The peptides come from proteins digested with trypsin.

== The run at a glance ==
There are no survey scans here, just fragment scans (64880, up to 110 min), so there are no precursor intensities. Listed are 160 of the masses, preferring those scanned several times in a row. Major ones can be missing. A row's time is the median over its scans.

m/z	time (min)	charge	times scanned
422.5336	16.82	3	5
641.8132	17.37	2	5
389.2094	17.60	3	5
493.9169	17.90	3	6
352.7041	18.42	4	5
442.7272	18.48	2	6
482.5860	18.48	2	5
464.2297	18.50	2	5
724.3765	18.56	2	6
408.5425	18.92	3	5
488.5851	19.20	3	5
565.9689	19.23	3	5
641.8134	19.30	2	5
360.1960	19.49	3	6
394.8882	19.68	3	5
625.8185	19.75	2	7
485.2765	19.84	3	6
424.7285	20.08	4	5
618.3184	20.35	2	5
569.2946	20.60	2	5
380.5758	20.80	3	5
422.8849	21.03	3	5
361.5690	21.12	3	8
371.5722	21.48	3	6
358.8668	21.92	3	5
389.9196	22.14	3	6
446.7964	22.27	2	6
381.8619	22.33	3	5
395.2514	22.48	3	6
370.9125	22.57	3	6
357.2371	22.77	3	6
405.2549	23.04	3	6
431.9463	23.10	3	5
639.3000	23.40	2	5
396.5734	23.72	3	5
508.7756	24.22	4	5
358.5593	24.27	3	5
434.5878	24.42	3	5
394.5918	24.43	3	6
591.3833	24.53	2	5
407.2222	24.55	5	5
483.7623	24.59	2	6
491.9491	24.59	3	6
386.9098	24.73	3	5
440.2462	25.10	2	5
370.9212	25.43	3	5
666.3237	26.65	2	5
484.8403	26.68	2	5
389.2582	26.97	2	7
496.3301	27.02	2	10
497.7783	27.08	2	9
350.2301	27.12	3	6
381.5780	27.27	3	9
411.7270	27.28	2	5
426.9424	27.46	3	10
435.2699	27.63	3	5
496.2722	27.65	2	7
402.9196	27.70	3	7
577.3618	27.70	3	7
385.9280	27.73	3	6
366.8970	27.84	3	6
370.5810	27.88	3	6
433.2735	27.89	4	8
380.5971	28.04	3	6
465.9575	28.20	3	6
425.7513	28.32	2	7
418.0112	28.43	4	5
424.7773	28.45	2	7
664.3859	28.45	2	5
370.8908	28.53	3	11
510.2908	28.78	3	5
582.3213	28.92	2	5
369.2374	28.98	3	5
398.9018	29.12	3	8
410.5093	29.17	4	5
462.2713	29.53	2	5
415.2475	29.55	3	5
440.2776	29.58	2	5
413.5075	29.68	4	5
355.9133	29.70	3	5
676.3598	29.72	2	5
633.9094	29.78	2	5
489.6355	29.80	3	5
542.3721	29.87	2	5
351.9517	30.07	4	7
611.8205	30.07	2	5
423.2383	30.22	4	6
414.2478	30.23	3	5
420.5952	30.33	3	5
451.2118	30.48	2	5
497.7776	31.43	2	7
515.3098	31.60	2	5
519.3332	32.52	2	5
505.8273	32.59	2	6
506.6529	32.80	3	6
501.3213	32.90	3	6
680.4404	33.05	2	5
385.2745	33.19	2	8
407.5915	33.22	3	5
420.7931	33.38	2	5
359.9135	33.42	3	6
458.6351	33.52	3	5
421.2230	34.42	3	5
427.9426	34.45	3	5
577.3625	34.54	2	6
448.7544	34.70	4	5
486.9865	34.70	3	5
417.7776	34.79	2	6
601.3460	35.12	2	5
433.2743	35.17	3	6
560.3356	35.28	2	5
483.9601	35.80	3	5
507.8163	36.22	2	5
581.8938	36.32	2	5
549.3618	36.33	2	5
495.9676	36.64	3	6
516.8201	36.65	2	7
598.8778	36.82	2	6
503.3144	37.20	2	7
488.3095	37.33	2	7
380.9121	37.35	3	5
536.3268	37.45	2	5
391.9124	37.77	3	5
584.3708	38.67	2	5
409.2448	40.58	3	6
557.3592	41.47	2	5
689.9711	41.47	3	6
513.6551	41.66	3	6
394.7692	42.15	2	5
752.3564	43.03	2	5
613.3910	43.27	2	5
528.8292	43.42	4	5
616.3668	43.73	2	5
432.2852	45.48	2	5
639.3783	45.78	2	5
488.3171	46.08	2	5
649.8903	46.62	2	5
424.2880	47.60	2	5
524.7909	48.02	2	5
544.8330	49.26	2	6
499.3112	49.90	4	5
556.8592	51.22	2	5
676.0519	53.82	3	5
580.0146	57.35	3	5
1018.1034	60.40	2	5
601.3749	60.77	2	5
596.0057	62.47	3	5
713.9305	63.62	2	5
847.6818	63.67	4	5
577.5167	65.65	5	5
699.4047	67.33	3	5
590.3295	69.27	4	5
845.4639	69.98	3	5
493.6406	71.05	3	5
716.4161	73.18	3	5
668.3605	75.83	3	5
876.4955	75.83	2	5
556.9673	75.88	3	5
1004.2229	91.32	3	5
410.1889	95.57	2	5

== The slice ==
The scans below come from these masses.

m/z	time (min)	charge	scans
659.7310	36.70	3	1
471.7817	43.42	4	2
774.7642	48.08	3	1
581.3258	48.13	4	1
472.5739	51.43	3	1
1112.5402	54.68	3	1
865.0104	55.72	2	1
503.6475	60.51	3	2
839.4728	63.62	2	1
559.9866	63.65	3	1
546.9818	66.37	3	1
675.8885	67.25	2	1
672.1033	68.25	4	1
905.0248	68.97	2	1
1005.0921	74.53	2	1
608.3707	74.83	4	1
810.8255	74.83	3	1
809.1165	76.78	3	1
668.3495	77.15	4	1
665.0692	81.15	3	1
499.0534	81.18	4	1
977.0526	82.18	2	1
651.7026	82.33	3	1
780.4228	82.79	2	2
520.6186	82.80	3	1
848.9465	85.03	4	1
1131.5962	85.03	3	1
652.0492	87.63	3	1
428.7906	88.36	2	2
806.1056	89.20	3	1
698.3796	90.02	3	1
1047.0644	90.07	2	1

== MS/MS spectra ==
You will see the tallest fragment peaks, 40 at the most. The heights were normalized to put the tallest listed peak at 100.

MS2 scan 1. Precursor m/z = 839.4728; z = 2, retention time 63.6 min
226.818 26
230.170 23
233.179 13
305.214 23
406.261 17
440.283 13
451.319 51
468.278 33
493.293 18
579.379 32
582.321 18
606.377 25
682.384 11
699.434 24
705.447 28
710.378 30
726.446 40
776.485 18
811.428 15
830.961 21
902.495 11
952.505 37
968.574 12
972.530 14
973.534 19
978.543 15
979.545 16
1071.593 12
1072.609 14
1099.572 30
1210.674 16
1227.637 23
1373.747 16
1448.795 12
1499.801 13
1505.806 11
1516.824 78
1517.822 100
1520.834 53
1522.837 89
Likeliest peptide: [TMTpro]-YNQELFQK[TMTpro], 99%
Marked peaks: 451.319: y1, 726.446: y3, 952.505: b5, 468.278: b1, 579.379: y2, 710.378: b3, 1099.572: b6, 305.214: tag ion, 1227.637: b7, 830.961: precursor-NH3++, 582.321: b2, 1210.674: y7, 440.283: a1, 968.574: y5, 682.384: a3
Probably co-isolated: [TMTpro]-TSIVASDTFK[TMTpro] [z=2] - 493.293: b2, 606.377: b3, 699.434: y3, 705.447: b4, 776.485: b5, 972.530: y6, 978.543: b7, 1071.593: y7

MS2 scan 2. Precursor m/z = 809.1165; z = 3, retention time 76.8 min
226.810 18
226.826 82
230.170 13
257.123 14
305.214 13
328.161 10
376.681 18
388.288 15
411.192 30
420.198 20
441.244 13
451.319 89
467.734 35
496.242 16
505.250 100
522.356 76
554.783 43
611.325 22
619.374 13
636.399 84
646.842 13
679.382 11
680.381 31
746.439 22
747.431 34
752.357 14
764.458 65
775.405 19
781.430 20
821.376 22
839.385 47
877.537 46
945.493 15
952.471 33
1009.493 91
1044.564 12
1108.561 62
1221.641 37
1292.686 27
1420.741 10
Likeliest peptide: [TMTpro]-EM[Oxidation]NGSLGVLAQQLQNAK[TMTpro], 99%
Marked peaks: 1009.493: b7, 451.319: y1, 636.399: y3, 522.356: y2, 764.458: y4, 1108.561: b8, 839.385: b5, 877.537: y5, 1221.641: b9, 747.431: y4-NH3, 952.471: b6, 1292.686: b10, 821.376: b5-H2O, 945.493: b7-CH4SO, 752.357: b4, 257.123: int QQ, 441.244: int LAQQ, 305.214: tag ion, 619.374: y3-NH3, 1044.564: b8-CH4SO, 328.161: int AQQ, 1420.741: b11

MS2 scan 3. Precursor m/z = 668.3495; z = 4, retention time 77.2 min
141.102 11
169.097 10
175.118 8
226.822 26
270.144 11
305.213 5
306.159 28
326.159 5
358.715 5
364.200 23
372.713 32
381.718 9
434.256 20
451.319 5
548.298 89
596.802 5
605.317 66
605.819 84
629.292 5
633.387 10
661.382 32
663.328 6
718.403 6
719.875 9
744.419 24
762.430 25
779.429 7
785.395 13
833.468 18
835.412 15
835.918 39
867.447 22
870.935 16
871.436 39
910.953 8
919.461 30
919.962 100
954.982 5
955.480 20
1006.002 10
Likeliest peptide: [TMTpro]-Q[Deamidated]NLTAPATMIDWRPVVHEMR, 85%
Marked peaks: 548.298: b2, 605.819: y9++ M+1, 605.317: y9++, 661.382: b3, 919.461: y15++, 306.159: y2, 762.430: b4, 744.419: b4-H2O, 867.447: y7, 434.256: b1, 833.468: b5, 870.935: y14++, 835.412: y13++, 141.102: int AP-CO, 270.144: int TAP, 633.387: a3, 169.097: int AP, 175.118: y1, 910.953: y15-NH3++, 954.982: y16++, 629.292: int PATMID, 305.213: tag ion, 596.802: y9-NH3++

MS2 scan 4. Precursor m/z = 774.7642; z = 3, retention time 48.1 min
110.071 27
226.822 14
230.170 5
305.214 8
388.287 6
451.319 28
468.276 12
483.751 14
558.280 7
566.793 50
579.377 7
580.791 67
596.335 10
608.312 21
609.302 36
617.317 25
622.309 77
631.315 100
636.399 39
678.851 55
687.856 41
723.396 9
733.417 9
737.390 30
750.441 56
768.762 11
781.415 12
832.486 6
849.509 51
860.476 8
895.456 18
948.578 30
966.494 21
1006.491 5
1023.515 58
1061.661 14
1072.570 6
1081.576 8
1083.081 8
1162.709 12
Likeliest peptide: [TMTpro]-YQGGANAGHTLVVNGQK[TMTpro], 99%
Marked peaks: 631.315: b10++, 622.309: b10-H2O++, 580.791: b9++, 1023.515: b8, 750.441: y4, 678.851: b11-H2O++, 849.509: y5, 687.856: b11++, 636.399: y3, 737.390: b12++, 948.578: y6, 451.319: y1, 110.071: Imm-H, 966.494: b7, 895.456: b6, 1061.661: y7, 468.276: b1, 1162.709: y8, 781.415: b5, 768.762: precursor-H2O+++, 596.335: b2, 733.417: y4-NH3, 305.214: tag ion, 579.377: y2, 832.486: y5-NH3, 1006.491: b8-NH3

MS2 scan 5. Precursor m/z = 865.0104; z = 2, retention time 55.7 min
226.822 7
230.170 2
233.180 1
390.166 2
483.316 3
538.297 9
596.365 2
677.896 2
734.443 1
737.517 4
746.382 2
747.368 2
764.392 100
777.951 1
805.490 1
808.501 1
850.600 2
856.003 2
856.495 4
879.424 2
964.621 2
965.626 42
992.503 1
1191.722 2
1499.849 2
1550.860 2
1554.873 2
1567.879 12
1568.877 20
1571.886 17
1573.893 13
Likeliest peptide: [TMTpro]-K[TMTpro]IDPEYLSR, 99%
Marked peaks: 764.392: y6, 965.626: b3, 538.297: y4, 737.517: b1, 856.495: precursor-NH3++, 856.003: precursor-H2O++, 746.382: y6-H2O, 596.365: b5++, 850.600: b2, 747.368: y6-NH3, 677.896: b6++, 1191.722: b5, 390.166: int PEY, 879.424: y7, 992.503: y8, 734.443: b7++, 777.951: b8++

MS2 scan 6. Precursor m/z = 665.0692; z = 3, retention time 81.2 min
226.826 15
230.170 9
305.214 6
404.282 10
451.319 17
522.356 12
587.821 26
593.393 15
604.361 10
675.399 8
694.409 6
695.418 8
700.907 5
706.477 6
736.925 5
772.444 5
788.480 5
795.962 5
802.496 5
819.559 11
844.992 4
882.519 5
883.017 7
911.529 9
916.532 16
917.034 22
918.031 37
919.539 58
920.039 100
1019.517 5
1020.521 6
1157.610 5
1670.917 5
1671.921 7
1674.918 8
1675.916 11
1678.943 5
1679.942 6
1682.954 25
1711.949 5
Likeliest peptide: [TMTpro]-VAEALRDDLLAAK[TMTpro], 99%
Marked peaks: 587.821: b8++, 451.319: y1, 593.393: y3, 522.356: y2, 819.559: y5, 404.282: b1, 604.361: b3, 675.399: b4, 695.418: y10++, 706.477: y4, 305.214: tag ion, 788.480: b5, 700.907: b10++, 1157.610: b8-NH3

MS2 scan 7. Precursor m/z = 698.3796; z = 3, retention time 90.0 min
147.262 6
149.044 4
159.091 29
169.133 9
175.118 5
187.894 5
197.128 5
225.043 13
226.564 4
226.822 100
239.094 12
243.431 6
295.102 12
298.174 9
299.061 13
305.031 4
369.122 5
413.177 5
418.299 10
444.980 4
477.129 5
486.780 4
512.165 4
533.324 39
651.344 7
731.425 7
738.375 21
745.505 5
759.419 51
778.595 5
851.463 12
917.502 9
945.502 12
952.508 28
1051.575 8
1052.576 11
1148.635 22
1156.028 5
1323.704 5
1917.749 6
Likeliest peptide: [TMTpro]-IDPEWPVTLSETFVR, 99%
Marked peaks: 759.419: b4, 533.324: b2, 159.091: Imm-W, 952.508: y8, 1148.635: y10, 738.375: y6, 851.463: y7, 945.502: b5, 418.299: b1, 298.174: int PVT, 169.133: int PV-CO, 917.502: a5, 1051.575: y9, 651.344: y5, 731.425: a4, 175.118: y1, 197.128: int PV

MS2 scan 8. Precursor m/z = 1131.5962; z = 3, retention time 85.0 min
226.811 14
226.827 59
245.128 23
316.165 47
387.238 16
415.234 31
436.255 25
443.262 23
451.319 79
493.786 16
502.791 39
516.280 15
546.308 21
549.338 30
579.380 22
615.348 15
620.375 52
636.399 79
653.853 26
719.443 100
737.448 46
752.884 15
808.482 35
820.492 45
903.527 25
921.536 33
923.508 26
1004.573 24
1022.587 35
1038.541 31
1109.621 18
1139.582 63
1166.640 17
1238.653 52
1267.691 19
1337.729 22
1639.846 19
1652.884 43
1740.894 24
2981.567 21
Likeliest peptide: [TMTpro]-MIAVTTTSGTGSEVTPFAVVTDDATGQK[TMTpro], 99%
Marked peaks: 719.443: b4, 451.319: y1, 636.399: y3, 1139.582: y8, 620.375: b3, 1238.653: y9, 316.165: int PFA, 737.448: y4, 820.492: b5, 1652.884: y13, 1022.587: b7, 808.482: y5, 921.536: b6, 1038.541: y7, 415.234: int PFAV, 549.338: b2, 923.508: y6, 436.255: b1, 903.527: b6-H2O, 1004.573: b7-H2O, 1740.894: b15, 245.128: int PF, 1337.729: y10, 579.380: y2, 1639.846: b14, 1267.691: b10, 1109.621: b8, 1166.640: b9, 615.348: int PFAVVT

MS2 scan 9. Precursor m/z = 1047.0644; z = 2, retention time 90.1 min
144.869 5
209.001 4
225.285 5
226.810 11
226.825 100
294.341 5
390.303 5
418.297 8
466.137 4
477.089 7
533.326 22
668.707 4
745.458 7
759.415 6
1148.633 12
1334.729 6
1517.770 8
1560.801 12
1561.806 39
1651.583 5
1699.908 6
The same neutral mass as scan 7, at another charge and at about the same time. The peaks in common include that scan's b1, b2, b4 and y10.
Likeliest peptide: [TMTpro]-IDPEWPVTLSETFVR, 90%
Marked peaks: 533.326: b2, 1560.801: y13, 1148.633: y10, 418.297: b1, 759.415: b4, 1334.729: y11, 390.303: a1

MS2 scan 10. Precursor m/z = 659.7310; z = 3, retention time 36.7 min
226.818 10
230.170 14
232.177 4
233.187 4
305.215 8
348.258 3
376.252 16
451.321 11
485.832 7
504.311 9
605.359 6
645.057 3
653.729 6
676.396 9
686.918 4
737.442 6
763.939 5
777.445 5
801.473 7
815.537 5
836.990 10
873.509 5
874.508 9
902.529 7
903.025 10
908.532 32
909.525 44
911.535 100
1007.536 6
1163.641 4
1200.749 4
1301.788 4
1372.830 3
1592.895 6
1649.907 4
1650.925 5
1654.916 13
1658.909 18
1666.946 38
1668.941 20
Likeliest peptide: [TMTpro]-AQTATTESK[TMTpro]K[TMTpro], 99%
Marked peaks: 376.252: b1, 451.321: y1, 504.311: b2, 676.396: b4, 305.215: tag ion, 485.832: y3++, 801.473: y9++, 605.359: b3, 737.442: y8++, 653.729: precursor-H2O+++, 1007.536: b7, 777.445: b5, 763.939: b9++, 686.918: y7++, 1200.749: y5, 1301.788: y6, 1372.830: y7, 348.258: a1

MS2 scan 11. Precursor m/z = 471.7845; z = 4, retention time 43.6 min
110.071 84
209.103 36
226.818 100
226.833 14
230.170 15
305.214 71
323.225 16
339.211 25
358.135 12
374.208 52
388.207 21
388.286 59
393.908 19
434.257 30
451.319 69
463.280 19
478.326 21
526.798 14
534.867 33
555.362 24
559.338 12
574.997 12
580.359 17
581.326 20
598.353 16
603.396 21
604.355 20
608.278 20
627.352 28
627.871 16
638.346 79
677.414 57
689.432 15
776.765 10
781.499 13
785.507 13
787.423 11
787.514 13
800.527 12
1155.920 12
Likeliest peptide: [TMTpro]-EFGHK[TMTpro]PEK[TMTpro], 99%
Marked peaks: 110.071: Imm-H, 638.346: b3, 305.214: tag ion, 451.319: y1, 677.414: y3, 434.257: b1, 339.211: y3++, 555.362: y4++, 388.207: b4++, 581.326: b2, 604.355: b5++, 580.359: y2

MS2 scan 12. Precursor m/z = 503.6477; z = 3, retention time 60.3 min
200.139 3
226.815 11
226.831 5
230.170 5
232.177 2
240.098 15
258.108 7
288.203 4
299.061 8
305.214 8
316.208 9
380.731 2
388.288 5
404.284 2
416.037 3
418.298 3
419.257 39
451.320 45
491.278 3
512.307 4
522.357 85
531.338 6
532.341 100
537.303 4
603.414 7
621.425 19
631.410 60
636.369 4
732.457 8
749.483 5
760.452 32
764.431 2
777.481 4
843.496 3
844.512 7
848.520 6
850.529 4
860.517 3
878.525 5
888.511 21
Likeliest peptide: [TMTpro]-NLVQ[Deamidated]QVAK[TMTpro], 99%
Marked peaks: 532.341: b2, 522.357: y2, 631.410: b3, 451.320: y1, 419.257: b1, 760.452: b4, 888.511: b5, 621.425: y3, 305.214: tag ion, 732.457: y4-NH3, 258.108: int Q[Deamidated]Q, 603.414: a3, 749.483: y4, 878.525: y5, 860.517: a5

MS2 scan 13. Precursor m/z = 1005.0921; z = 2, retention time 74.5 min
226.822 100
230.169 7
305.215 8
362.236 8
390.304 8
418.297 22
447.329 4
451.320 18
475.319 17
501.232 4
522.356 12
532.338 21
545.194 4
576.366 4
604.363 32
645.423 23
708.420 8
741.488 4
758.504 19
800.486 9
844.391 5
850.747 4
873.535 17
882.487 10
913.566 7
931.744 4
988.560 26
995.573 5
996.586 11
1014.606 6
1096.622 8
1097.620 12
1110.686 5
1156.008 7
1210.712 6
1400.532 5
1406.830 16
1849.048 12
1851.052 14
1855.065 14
Likeliest peptide: [TMTpro]-GIEPVITLSSGEAK[TMTpro], 99%
Marked peaks: 604.363: b3, 451.320: y1, 475.319: b2, 522.356: y2, 996.586: precursor-NH3++, 882.487: y6, 800.486: b5, 362.236: b1, 1096.622: y8, 708.420: y4, 305.215: tag ion, 913.566: b6, 1014.606: b7, 995.573: y7, 447.329: a2, 576.366: a3

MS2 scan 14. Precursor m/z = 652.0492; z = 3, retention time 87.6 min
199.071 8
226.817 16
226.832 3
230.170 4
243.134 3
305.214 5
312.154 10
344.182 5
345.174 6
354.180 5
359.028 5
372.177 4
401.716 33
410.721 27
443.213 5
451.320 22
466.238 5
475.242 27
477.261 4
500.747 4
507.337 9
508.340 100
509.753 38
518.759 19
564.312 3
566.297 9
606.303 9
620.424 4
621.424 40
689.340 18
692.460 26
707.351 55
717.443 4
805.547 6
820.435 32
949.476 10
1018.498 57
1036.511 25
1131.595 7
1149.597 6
Likeliest peptide: [TMTpro]-GDETLESLLALGK[TMTpro], 99%
Marked peaks: 508.340: y2, 1018.498: b7-H2O, 707.351: b4, 621.424: y3, 820.435: b5, 692.460: y4, 1036.511: b7, 451.320: y1, 689.340: b4-H2O, 949.476: b6, 606.303: b3, 805.547: y5, 1149.597: b8, 305.214: tag ion, 344.182: int ETL, 477.261: b2, 243.134: int LE

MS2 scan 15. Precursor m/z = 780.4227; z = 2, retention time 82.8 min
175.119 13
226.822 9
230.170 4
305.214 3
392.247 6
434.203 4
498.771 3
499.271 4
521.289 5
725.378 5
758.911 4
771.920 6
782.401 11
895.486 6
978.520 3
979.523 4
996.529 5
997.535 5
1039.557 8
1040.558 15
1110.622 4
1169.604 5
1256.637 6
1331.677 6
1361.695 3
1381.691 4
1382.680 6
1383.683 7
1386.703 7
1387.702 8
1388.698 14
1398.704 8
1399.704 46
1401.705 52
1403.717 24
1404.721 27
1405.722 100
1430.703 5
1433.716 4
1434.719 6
Likeliest peptide: [TMTpro]-SEGFGITLFER, 99%
Marked peaks: 175.119: y1, 782.401: b5, 1039.557: y9, 895.486: b6, 392.247: b1, 997.535: b7 M+1, 725.378: b4, 996.529: b7, 521.289: b2, 979.523: b7-H2O M+1, 434.203: y3-NH3, 305.214: tag ion, 978.520: b7-H2O

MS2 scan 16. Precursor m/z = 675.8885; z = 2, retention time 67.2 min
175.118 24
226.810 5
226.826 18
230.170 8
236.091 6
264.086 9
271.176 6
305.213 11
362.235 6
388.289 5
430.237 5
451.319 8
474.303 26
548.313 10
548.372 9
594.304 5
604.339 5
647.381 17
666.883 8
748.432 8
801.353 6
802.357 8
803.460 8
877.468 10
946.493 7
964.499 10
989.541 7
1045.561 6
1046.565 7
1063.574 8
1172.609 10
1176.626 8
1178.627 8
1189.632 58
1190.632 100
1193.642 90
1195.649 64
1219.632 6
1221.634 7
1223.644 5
Likeliest peptide: [TMTpro]-GWVTESVIR, 99%
Marked peaks: 474.303: y4, 175.118: y1, 647.381: b3, 305.213: tag ion, 548.313: b2, 877.468: b5, 964.499: b6, 803.460: y7, 748.432: b4, 1063.574: b7, 666.883: precursor-H2O++, 989.541: y8, 1046.565: b7-H2O M+1, 946.493: b6-H2O, 362.235: b1, 1045.561: b7-H2O, 271.176: y2-NH3

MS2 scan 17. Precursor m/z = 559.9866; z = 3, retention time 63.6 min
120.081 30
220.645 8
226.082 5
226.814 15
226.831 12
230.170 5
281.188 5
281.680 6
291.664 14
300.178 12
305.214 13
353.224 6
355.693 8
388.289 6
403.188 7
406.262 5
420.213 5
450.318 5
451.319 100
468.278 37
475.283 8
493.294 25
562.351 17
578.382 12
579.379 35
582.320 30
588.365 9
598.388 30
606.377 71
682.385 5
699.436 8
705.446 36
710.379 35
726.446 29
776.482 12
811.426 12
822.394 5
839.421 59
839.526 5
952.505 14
The same neutral mass as scan 1, in a different charge state and at about the same time. Recurring here: that scan's b1, b2, b3, b5, y1, y2 and y3.
Likeliest peptide: [TMTpro]-YNQELFQK[TMTpro], 99%
Marked peaks: 451.319: y1, 839.421: b4, 468.278: b1, 579.379: y2, 710.379: b3, 120.081: Imm-F, 582.320: b2, 726.446: y3, 562.351: y2-NH3, 952.505: b5, 305.214: tag ion, 811.426: a4, 281.680: y2-NH3++, 682.385: a3, 839.526: y4, 822.394: b4-NH3
Probably co-isolated: [TMTpro]-TSIVASDTFK[TMTpro] [z=3] - 493.294: b2, 598.388: y2, 606.377: b3, 699.436: y3, 705.446: b4, 776.482: b5

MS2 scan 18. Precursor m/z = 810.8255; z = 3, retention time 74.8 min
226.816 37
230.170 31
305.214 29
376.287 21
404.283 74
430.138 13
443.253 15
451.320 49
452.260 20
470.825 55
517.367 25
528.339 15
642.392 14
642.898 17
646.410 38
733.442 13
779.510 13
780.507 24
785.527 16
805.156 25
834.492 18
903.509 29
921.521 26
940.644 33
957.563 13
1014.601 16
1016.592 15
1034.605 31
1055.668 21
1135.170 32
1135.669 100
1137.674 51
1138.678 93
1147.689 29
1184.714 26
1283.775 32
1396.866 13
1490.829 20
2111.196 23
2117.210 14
Likeliest peptide: [TMTpro]-VLESTSLIVEDGK[TMTpro]K[TMTpro], 99%
Marked peaks: 404.283: b1, 470.825: y3++, 451.320: y1, 646.410: b3, 940.644: y3, 1283.775: y6, 1034.605: b7, 1147.689: b8, 305.214: tag ion, 903.509: b6-H2O, 1184.714: y5, 921.521: b6, 517.367: b2, 805.156: precursor-NH3+++, 376.287: a1, 1055.668: y4, 1490.829: b11, 834.492: b5, 642.898: y6++ M+1, 1016.592: b7-H2O, 528.339: y4++, 642.392: y6++, 733.442: b4, 1396.866: y7, 957.563: y12++

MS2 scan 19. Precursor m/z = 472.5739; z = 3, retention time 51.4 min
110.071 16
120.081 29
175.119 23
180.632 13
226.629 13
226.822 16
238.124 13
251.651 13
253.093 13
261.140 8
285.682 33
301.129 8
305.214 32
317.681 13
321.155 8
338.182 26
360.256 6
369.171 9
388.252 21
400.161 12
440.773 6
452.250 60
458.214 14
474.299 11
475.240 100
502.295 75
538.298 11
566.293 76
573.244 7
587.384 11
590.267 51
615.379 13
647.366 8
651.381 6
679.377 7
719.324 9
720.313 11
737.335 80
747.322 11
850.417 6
Likeliest peptide: [TMTpro]-M[Oxidation]NIFDHYR, 99%
Marked peaks: 475.240: y3, 737.335: y5, 566.293: b2, 502.295: b2-CH4SO, 452.250: b1, 590.267: y4, 305.214: tag ion, 120.081: Imm-F, 338.182: y2, 175.119: y1, 110.071: Imm-H, 458.214: y3-NH3, 253.093: int DH, 238.124: y3++, 615.379: b3-CH4SO, 400.161: int FDH, 538.298: a2, 720.313: y5-NH3, 369.171: y5++, 719.324: y5-H2O, 301.129: int HY, 321.155: y2-NH3, 679.377: b3, 573.244: y4-NH3, 850.417: y6, 651.381: a3

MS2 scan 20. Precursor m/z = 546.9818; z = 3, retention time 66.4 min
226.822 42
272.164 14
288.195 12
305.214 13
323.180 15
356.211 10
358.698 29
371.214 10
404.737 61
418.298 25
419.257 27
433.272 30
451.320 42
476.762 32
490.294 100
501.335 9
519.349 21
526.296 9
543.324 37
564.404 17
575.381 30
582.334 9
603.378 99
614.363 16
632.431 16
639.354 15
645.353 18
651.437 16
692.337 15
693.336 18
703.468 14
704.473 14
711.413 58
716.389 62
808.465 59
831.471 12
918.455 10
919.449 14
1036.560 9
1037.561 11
Likeliest peptide: [TMTpro]-QGIPMPPAPGITR, 99%
Marked peaks: 490.294: b2, 603.378: b3, 404.737: y8++, 808.465: y8, 711.413: y7, 543.324: y5, 433.272: b1, 575.381: a3, 614.363: y6, 272.164: y5++, 305.214: tag ion, 831.471: b5, 1037.561: y10 M+1, 356.211: y7++, 1036.560: y10, 526.296: y5-NH3

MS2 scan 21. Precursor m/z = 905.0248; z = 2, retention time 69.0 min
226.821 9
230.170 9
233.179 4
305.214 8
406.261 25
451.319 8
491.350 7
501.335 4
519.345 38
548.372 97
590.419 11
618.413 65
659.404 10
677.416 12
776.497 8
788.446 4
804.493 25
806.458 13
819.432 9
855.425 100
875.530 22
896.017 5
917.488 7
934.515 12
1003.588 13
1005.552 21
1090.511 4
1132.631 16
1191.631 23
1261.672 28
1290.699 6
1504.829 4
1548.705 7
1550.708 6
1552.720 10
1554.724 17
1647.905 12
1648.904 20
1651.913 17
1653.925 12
Likeliest peptide: [TMTpro]-TLVWAQEEPK[TMTpro], 99%
Marked peaks: 548.372: y2, 618.413: b3, 519.345: b2, 1261.672: b8, 406.261: b1, 804.493: b4, 1191.631: y7, 875.530: b5, 1005.552: y6, 1132.631: b7, 806.458: y4, 1003.588: b6, 677.416: y3, 934.515: y5, 590.419: a3, 659.404: y3-H2O, 451.319: y1, 305.214: tag ion, 776.497: a4, 491.350: a2, 917.488: y5-NH3, 1290.699: y8, 896.017: precursor-H2O++, 501.335: b2-H2O, 788.446: y4-H2O

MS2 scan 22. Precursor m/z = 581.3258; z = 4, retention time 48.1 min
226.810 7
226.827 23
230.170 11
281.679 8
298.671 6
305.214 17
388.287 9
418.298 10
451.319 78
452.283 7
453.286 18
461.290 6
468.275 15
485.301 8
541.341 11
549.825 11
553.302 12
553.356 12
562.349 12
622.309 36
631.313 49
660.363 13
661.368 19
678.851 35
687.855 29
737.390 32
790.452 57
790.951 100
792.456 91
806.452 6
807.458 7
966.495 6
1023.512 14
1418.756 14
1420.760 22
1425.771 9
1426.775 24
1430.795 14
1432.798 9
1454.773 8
The same neutral mass as scan 4, at another charge and at about the same time. The peaks in common include that scan's b1, b7, b8, b10++, b11++, b12++ and y1.
Likeliest peptide: [TMTpro]-YQGGANAGHTLVVNGQK[TMTpro], 90%
Marked peaks: 451.319: y1, 631.313: b10++, 622.309: b10-H2O++, 678.851: b11-H2O++, 737.390: b12++, 687.855: b11++, 305.214: tag ion, 468.275: b1, 1023.512: b8, 562.349: y2-NH3, 281.679: y2-NH3++, 966.495: b7

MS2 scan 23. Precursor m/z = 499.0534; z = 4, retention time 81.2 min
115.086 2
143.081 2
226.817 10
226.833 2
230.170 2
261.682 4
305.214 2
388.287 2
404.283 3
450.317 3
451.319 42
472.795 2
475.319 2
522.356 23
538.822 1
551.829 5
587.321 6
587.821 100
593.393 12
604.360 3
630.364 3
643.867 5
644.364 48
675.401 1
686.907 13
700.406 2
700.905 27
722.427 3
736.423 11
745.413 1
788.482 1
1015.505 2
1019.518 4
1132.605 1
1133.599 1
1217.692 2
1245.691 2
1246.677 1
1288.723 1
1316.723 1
The same neutral mass as scan 6, in a different charge state and at about the same time. Shared peaks include scan 6's b3, b4, b5, b8++, b10++, y1, y2 and y3.
Likeliest peptide: [TMTpro]-VAEALRDDLLAAK[TMTpro], 99%
Marked peaks: 587.821: b8++, 644.364: b9++, 451.319: y1, 700.905: b10++, 522.356: y2, 686.907: y10-NH3++, 593.393: y3, 736.423: b11++, 261.682: y2++, 404.283: b1, 604.360: b3, 475.319: b2, 305.214: tag ion, 115.086: int AA-CO, 143.081: int AA, 472.795: b6++, 788.482: b5, 675.401: b4

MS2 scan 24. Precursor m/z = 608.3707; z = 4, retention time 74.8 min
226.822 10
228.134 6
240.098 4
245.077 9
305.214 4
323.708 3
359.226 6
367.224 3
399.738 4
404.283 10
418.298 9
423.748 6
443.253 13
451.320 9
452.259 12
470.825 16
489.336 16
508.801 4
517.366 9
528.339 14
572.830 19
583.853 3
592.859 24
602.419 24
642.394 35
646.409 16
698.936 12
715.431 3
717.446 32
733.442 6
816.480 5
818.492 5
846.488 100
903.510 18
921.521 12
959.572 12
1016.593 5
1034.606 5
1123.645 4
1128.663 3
Same neutral mass as scan 18, at another charge and at about the same time. Shared peaks include that scan's b3, b4, b6, b7, y1, y3++, y4++ and y6++.
Likeliest peptide: [TMTpro]-VLESTSLIVEDGK[TMTpro]K[TMTpro], 99%
Marked peaks: 642.394: y6++, 592.859: y5++, 903.510: b6-H2O, 470.825: y3++, 646.409: b3, 528.339: y4++, 698.936: y7++, 921.521: b6, 404.283: b1, 451.320: y1, 517.366: b2, 733.442: b4, 1034.606: b7, 816.480: b5-H2O, 1016.593: b7-H2O, 305.214: tag ion, 583.853: y5-H2O++, 715.431: b4-H2O

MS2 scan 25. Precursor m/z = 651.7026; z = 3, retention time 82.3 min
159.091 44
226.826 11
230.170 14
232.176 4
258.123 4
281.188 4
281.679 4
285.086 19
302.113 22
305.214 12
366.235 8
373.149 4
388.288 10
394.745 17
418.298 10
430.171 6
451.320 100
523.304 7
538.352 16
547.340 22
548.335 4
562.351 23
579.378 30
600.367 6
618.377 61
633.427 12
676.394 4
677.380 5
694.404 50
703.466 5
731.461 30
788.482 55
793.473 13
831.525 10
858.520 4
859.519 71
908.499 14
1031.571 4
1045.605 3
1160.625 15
Likeliest peptide: [TMTpro]-LEALGAWDVDQK[TMTpro], 99%
Marked peaks: 451.320: y1, 859.519: b6, 618.377: b3, 788.482: b5, 694.404: y3, 159.091: Imm-W, 731.461: b4, 579.378: y2, 562.351: y2-NH3, 302.113: int WD, 547.340: b2, 1160.625: b8, 908.499: y5, 793.473: y4, 305.214: tag ion, 831.525: a6, 418.298: b1, 600.367: b3-H2O, 430.171: int GAWD, 677.380: y3-NH3, 703.466: a4, 373.149: int AWD, 676.394: y3-H2O, 281.679: y2-NH3++, 258.123: int AW, 1045.605: b7

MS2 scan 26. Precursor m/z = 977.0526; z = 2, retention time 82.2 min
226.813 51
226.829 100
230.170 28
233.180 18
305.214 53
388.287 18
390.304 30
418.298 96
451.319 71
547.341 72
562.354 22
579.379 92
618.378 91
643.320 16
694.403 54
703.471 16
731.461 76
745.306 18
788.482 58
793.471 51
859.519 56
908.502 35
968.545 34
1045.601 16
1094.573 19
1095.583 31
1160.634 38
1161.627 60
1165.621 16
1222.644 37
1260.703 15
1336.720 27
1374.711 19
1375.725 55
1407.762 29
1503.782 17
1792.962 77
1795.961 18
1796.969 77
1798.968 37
The same neutral mass as scan 25, at another charge and at about the same time. The peaks in common include that scan's b6, b7, b8, y1, y2, y3, y4 and y5.
Likeliest peptide: [TMTpro]-LEALGAWDVDQK[TMTpro], 99%
Marked peaks: 418.298: b1, 579.379: y2, 618.378: b3, 731.461: b4, 547.341: b2, 451.319: y1, 788.482: b5, 859.519: b6, 694.403: y3, 305.214: tag ion, 793.471: y4, 1160.634: b8, 1222.644: y8, 908.502: y5, 968.545: precursor-NH3++, 390.304: a1, 562.354: y2-NH3, 1374.711: b10, 1094.573: y6, 1045.601: b7, 703.471: a4, 1165.621: y7

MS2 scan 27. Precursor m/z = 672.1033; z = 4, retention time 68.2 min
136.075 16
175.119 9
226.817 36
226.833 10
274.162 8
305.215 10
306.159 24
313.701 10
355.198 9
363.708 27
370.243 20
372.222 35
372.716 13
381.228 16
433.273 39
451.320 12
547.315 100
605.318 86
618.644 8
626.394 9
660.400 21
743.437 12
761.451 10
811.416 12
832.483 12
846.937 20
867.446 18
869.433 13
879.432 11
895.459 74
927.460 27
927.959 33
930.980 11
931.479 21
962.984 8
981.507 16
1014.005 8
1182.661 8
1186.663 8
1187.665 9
Compared with scan 3, the neutral mass is about 15.02 Da heavier. The peaks in common include scan 3's y1, y2, y7 and y9++.
Likeliest peptide: [TMTpro]-QNLTAPATM[Oxidation]IDWRPVVHEMR, 90%
Marked peaks: 547.315: b2, 605.318: y9++, 895.459: y15-CH4SO++, 433.273: b1, 927.959: y15++ M+1, 927.460: y15++, 306.159: y2, 660.400: b3, 931.479: y16-CH4SO++ M+1, 867.446: y7, 743.437: b4-H2O, 832.483: b5, 930.980: y16-CH4SO++, 761.451: b4, 305.215: tag ion, 175.119: y1, 618.644: y15+++, 962.984: y16++

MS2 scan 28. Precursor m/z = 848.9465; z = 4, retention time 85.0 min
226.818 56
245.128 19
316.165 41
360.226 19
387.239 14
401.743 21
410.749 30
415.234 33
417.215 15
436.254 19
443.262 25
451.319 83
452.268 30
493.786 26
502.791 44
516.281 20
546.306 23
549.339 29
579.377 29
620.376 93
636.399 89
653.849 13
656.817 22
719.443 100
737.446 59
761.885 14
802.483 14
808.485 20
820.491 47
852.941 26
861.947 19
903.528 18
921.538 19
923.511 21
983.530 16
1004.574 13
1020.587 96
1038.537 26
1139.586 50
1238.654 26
Same neutral mass as scan 8, in a different charge state and at about the same time. The peaks in common include scan 8's y2, y3, y4, y5, y6, y7, y8 and y9.
Likeliest peptide: [TMTpro]-MIAVTTTSGTGSEVTPFAVVTDDATGQK[TMTpro], 99%
Marked peaks: 719.443: b4, 620.376: b3, 636.399: y3, 451.319: y1, 737.446: y4, 1139.586: y8, 820.491: b5, 316.165: int PFA, 415.234: int PFAV, 579.377: y2, 549.339: b2, 1238.654: y9, 1038.537: y7, 923.511: y6, 808.485: y5, 360.226: y4-H2O++, 436.254: b1, 921.538: b6, 245.128: int PF, 903.528: b6-H2O, 417.215: int TPFA, 802.483: b5-H2O, 1004.574: b7-H2O

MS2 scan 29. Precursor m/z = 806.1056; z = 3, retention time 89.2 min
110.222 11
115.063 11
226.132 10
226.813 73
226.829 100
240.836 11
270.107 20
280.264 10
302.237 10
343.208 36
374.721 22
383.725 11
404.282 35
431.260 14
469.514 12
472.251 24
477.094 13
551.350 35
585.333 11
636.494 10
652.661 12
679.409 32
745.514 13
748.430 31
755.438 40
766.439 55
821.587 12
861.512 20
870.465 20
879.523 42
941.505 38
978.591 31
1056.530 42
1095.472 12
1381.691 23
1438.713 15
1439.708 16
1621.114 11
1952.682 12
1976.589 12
Likeliest peptide: [TMTpro]-VFQSLVGPDLDADGLLEPAR, 99%
Marked peaks: 766.439: b4, 1056.530: y10, 879.523: b5, 755.438: y7, 941.505: y9, 343.208: y3, 404.282: b1, 551.350: b2, 679.409: b3, 748.430: b4-H2O, 978.591: b6, 472.251: y4, 1381.691: y13, 870.465: y8, 270.107: int GPD, 861.512: b5-H2O, 1439.708: y14 M+1, 1438.713: y14, 585.333: y5

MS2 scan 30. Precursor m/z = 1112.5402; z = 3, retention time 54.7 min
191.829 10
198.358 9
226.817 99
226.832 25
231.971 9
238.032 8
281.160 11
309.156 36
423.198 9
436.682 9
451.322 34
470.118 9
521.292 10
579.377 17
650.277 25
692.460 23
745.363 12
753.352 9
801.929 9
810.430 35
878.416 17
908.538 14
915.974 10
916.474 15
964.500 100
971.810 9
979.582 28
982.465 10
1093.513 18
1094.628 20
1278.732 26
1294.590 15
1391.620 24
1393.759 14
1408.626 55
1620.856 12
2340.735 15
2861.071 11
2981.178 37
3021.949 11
Likeliest peptide: [TMTpro]-SEENNSQNSNPPNPEN[Deamidated]GEIASEIQK[TMTpro], 98%
Marked peaks: 964.500: y15++, 1408.626: b10, 309.156: int NPP, 810.430: y12++, 451.322: y1, 979.582: y6, 1278.732: y9, 650.277: int PPNPEN[Deamidated], 1391.620: b10-NH3, 692.460: y3, 1093.513: b7, 579.377: y2, 878.416: b5, 916.474: y14++ M+1, 1294.590: b9, 1393.759: y10, 908.538: y5, 915.974: y14++, 521.292: b2, 423.198: int NPPN

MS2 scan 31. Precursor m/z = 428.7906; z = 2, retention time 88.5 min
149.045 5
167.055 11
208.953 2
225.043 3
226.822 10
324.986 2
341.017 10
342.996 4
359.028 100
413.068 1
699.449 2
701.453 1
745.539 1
Likeliest peptide: unknown

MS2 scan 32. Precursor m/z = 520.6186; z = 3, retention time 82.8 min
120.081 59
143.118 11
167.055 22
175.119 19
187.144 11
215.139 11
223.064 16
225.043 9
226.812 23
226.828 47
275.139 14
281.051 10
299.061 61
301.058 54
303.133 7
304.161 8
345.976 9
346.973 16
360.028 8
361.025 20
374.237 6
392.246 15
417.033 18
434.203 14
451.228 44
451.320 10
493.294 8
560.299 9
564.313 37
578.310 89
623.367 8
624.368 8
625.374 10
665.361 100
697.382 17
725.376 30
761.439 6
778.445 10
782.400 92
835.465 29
The same neutral mass as scan 15, in a different charge state and at about the same time. Recurring here: scan 15's b1, b4, b5 and y1.
Likeliest peptide: [TMTpro]-SEGFGITLFER, 99%
Marked peaks: 665.361: y5, 782.400: b5, 578.310: b3, 120.081: Imm-F, 451.228: y3, 564.313: y4, 725.376: b4, 835.465: y7, 175.119: y1, 697.382: a4, 392.246: b1, 434.203: y3-NH3, 187.144: int IT-CO, 215.139: int IT, 778.445: y6, 560.299: b3-H2O, 493.294: a2, 304.161: y2

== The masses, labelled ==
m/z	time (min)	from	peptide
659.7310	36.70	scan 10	[TMTpro]-AQTATTESK[TMTpro]K[TMTpro]
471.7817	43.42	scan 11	[TMTpro]-EFGHK[TMTpro]PEK[TMTpro]
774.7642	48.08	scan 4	[TMTpro]-YQGGANAGHTLVVNGQK[TMTpro]
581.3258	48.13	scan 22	[TMTpro]-YQGGANAGHTLVVNGQK[TMTpro]
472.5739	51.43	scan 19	[TMTpro]-M[Oxidation]NIFDHYR
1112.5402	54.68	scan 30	[TMTpro]-SEENNSQNSNPPNPEN[Deamidated]GEIASEIQK[TMTpro]
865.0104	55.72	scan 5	[TMTpro]-K[TMTpro]IDPEYLSR
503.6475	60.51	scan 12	[TMTpro]-NLVQ[Deamidated]QVAK[TMTpro]
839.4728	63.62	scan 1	[TMTpro]-YNQELFQK[TMTpro]
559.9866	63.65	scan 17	[TMTpro]-YNQELFQK[TMTpro]
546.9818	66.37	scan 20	[TMTpro]-QGIPMPPAPGITR
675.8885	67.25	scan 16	[TMTpro]-GWVTESVIR
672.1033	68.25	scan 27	[TMTpro]-QNLTAPATM[Oxidation]IDWRPVVHEMR
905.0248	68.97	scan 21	[TMTpro]-TLVWAQEEPK[TMTpro]
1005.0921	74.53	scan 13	[TMTpro]-GIEPVITLSSGEAK[TMTpro]
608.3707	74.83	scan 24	[TMTpro]-VLESTSLIVEDGK[TMTpro]K[TMTpro]
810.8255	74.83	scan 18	[TMTpro]-VLESTSLIVEDGK[TMTpro]K[TMTpro]
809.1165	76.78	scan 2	[TMTpro]-EM[Oxidation]NGSLGVLAQQLQNAK[TMTpro]
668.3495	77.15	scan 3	[TMTpro]-Q[Deamidated]NLTAPATMIDWRPVVHEMR
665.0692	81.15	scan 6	[TMTpro]-VAEALRDDLLAAK[TMTpro]
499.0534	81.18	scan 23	[TMTpro]-VAEALRDDLLAAK[TMTpro]
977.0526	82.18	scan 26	[TMTpro]-LEALGAWDVDQK[TMTpro]
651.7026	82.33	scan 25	[TMTpro]-LEALGAWDVDQK[TMTpro]
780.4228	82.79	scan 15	[TMTpro]-SEGFGITLFER
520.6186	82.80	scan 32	[TMTpro]-SEGFGITLFER
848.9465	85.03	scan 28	[TMTpro]-MIAVTTTSGTGSEVTPFAVVTDDATGQK[TMTpro]
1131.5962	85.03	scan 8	[TMTpro]-MIAVTTTSGTGSEVTPFAVVTDDATGQK[TMTpro]
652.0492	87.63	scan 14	[TMTpro]-GDETLESLLALGK[TMTpro]
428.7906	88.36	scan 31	unassigned
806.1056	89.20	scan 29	[TMTpro]-VFQSLVGPDLDADGLLEPAR
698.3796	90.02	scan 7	[TMTpro]-IDPEWPVTLSETFVR
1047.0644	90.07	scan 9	[TMTpro]-IDPEWPVTLSETFVR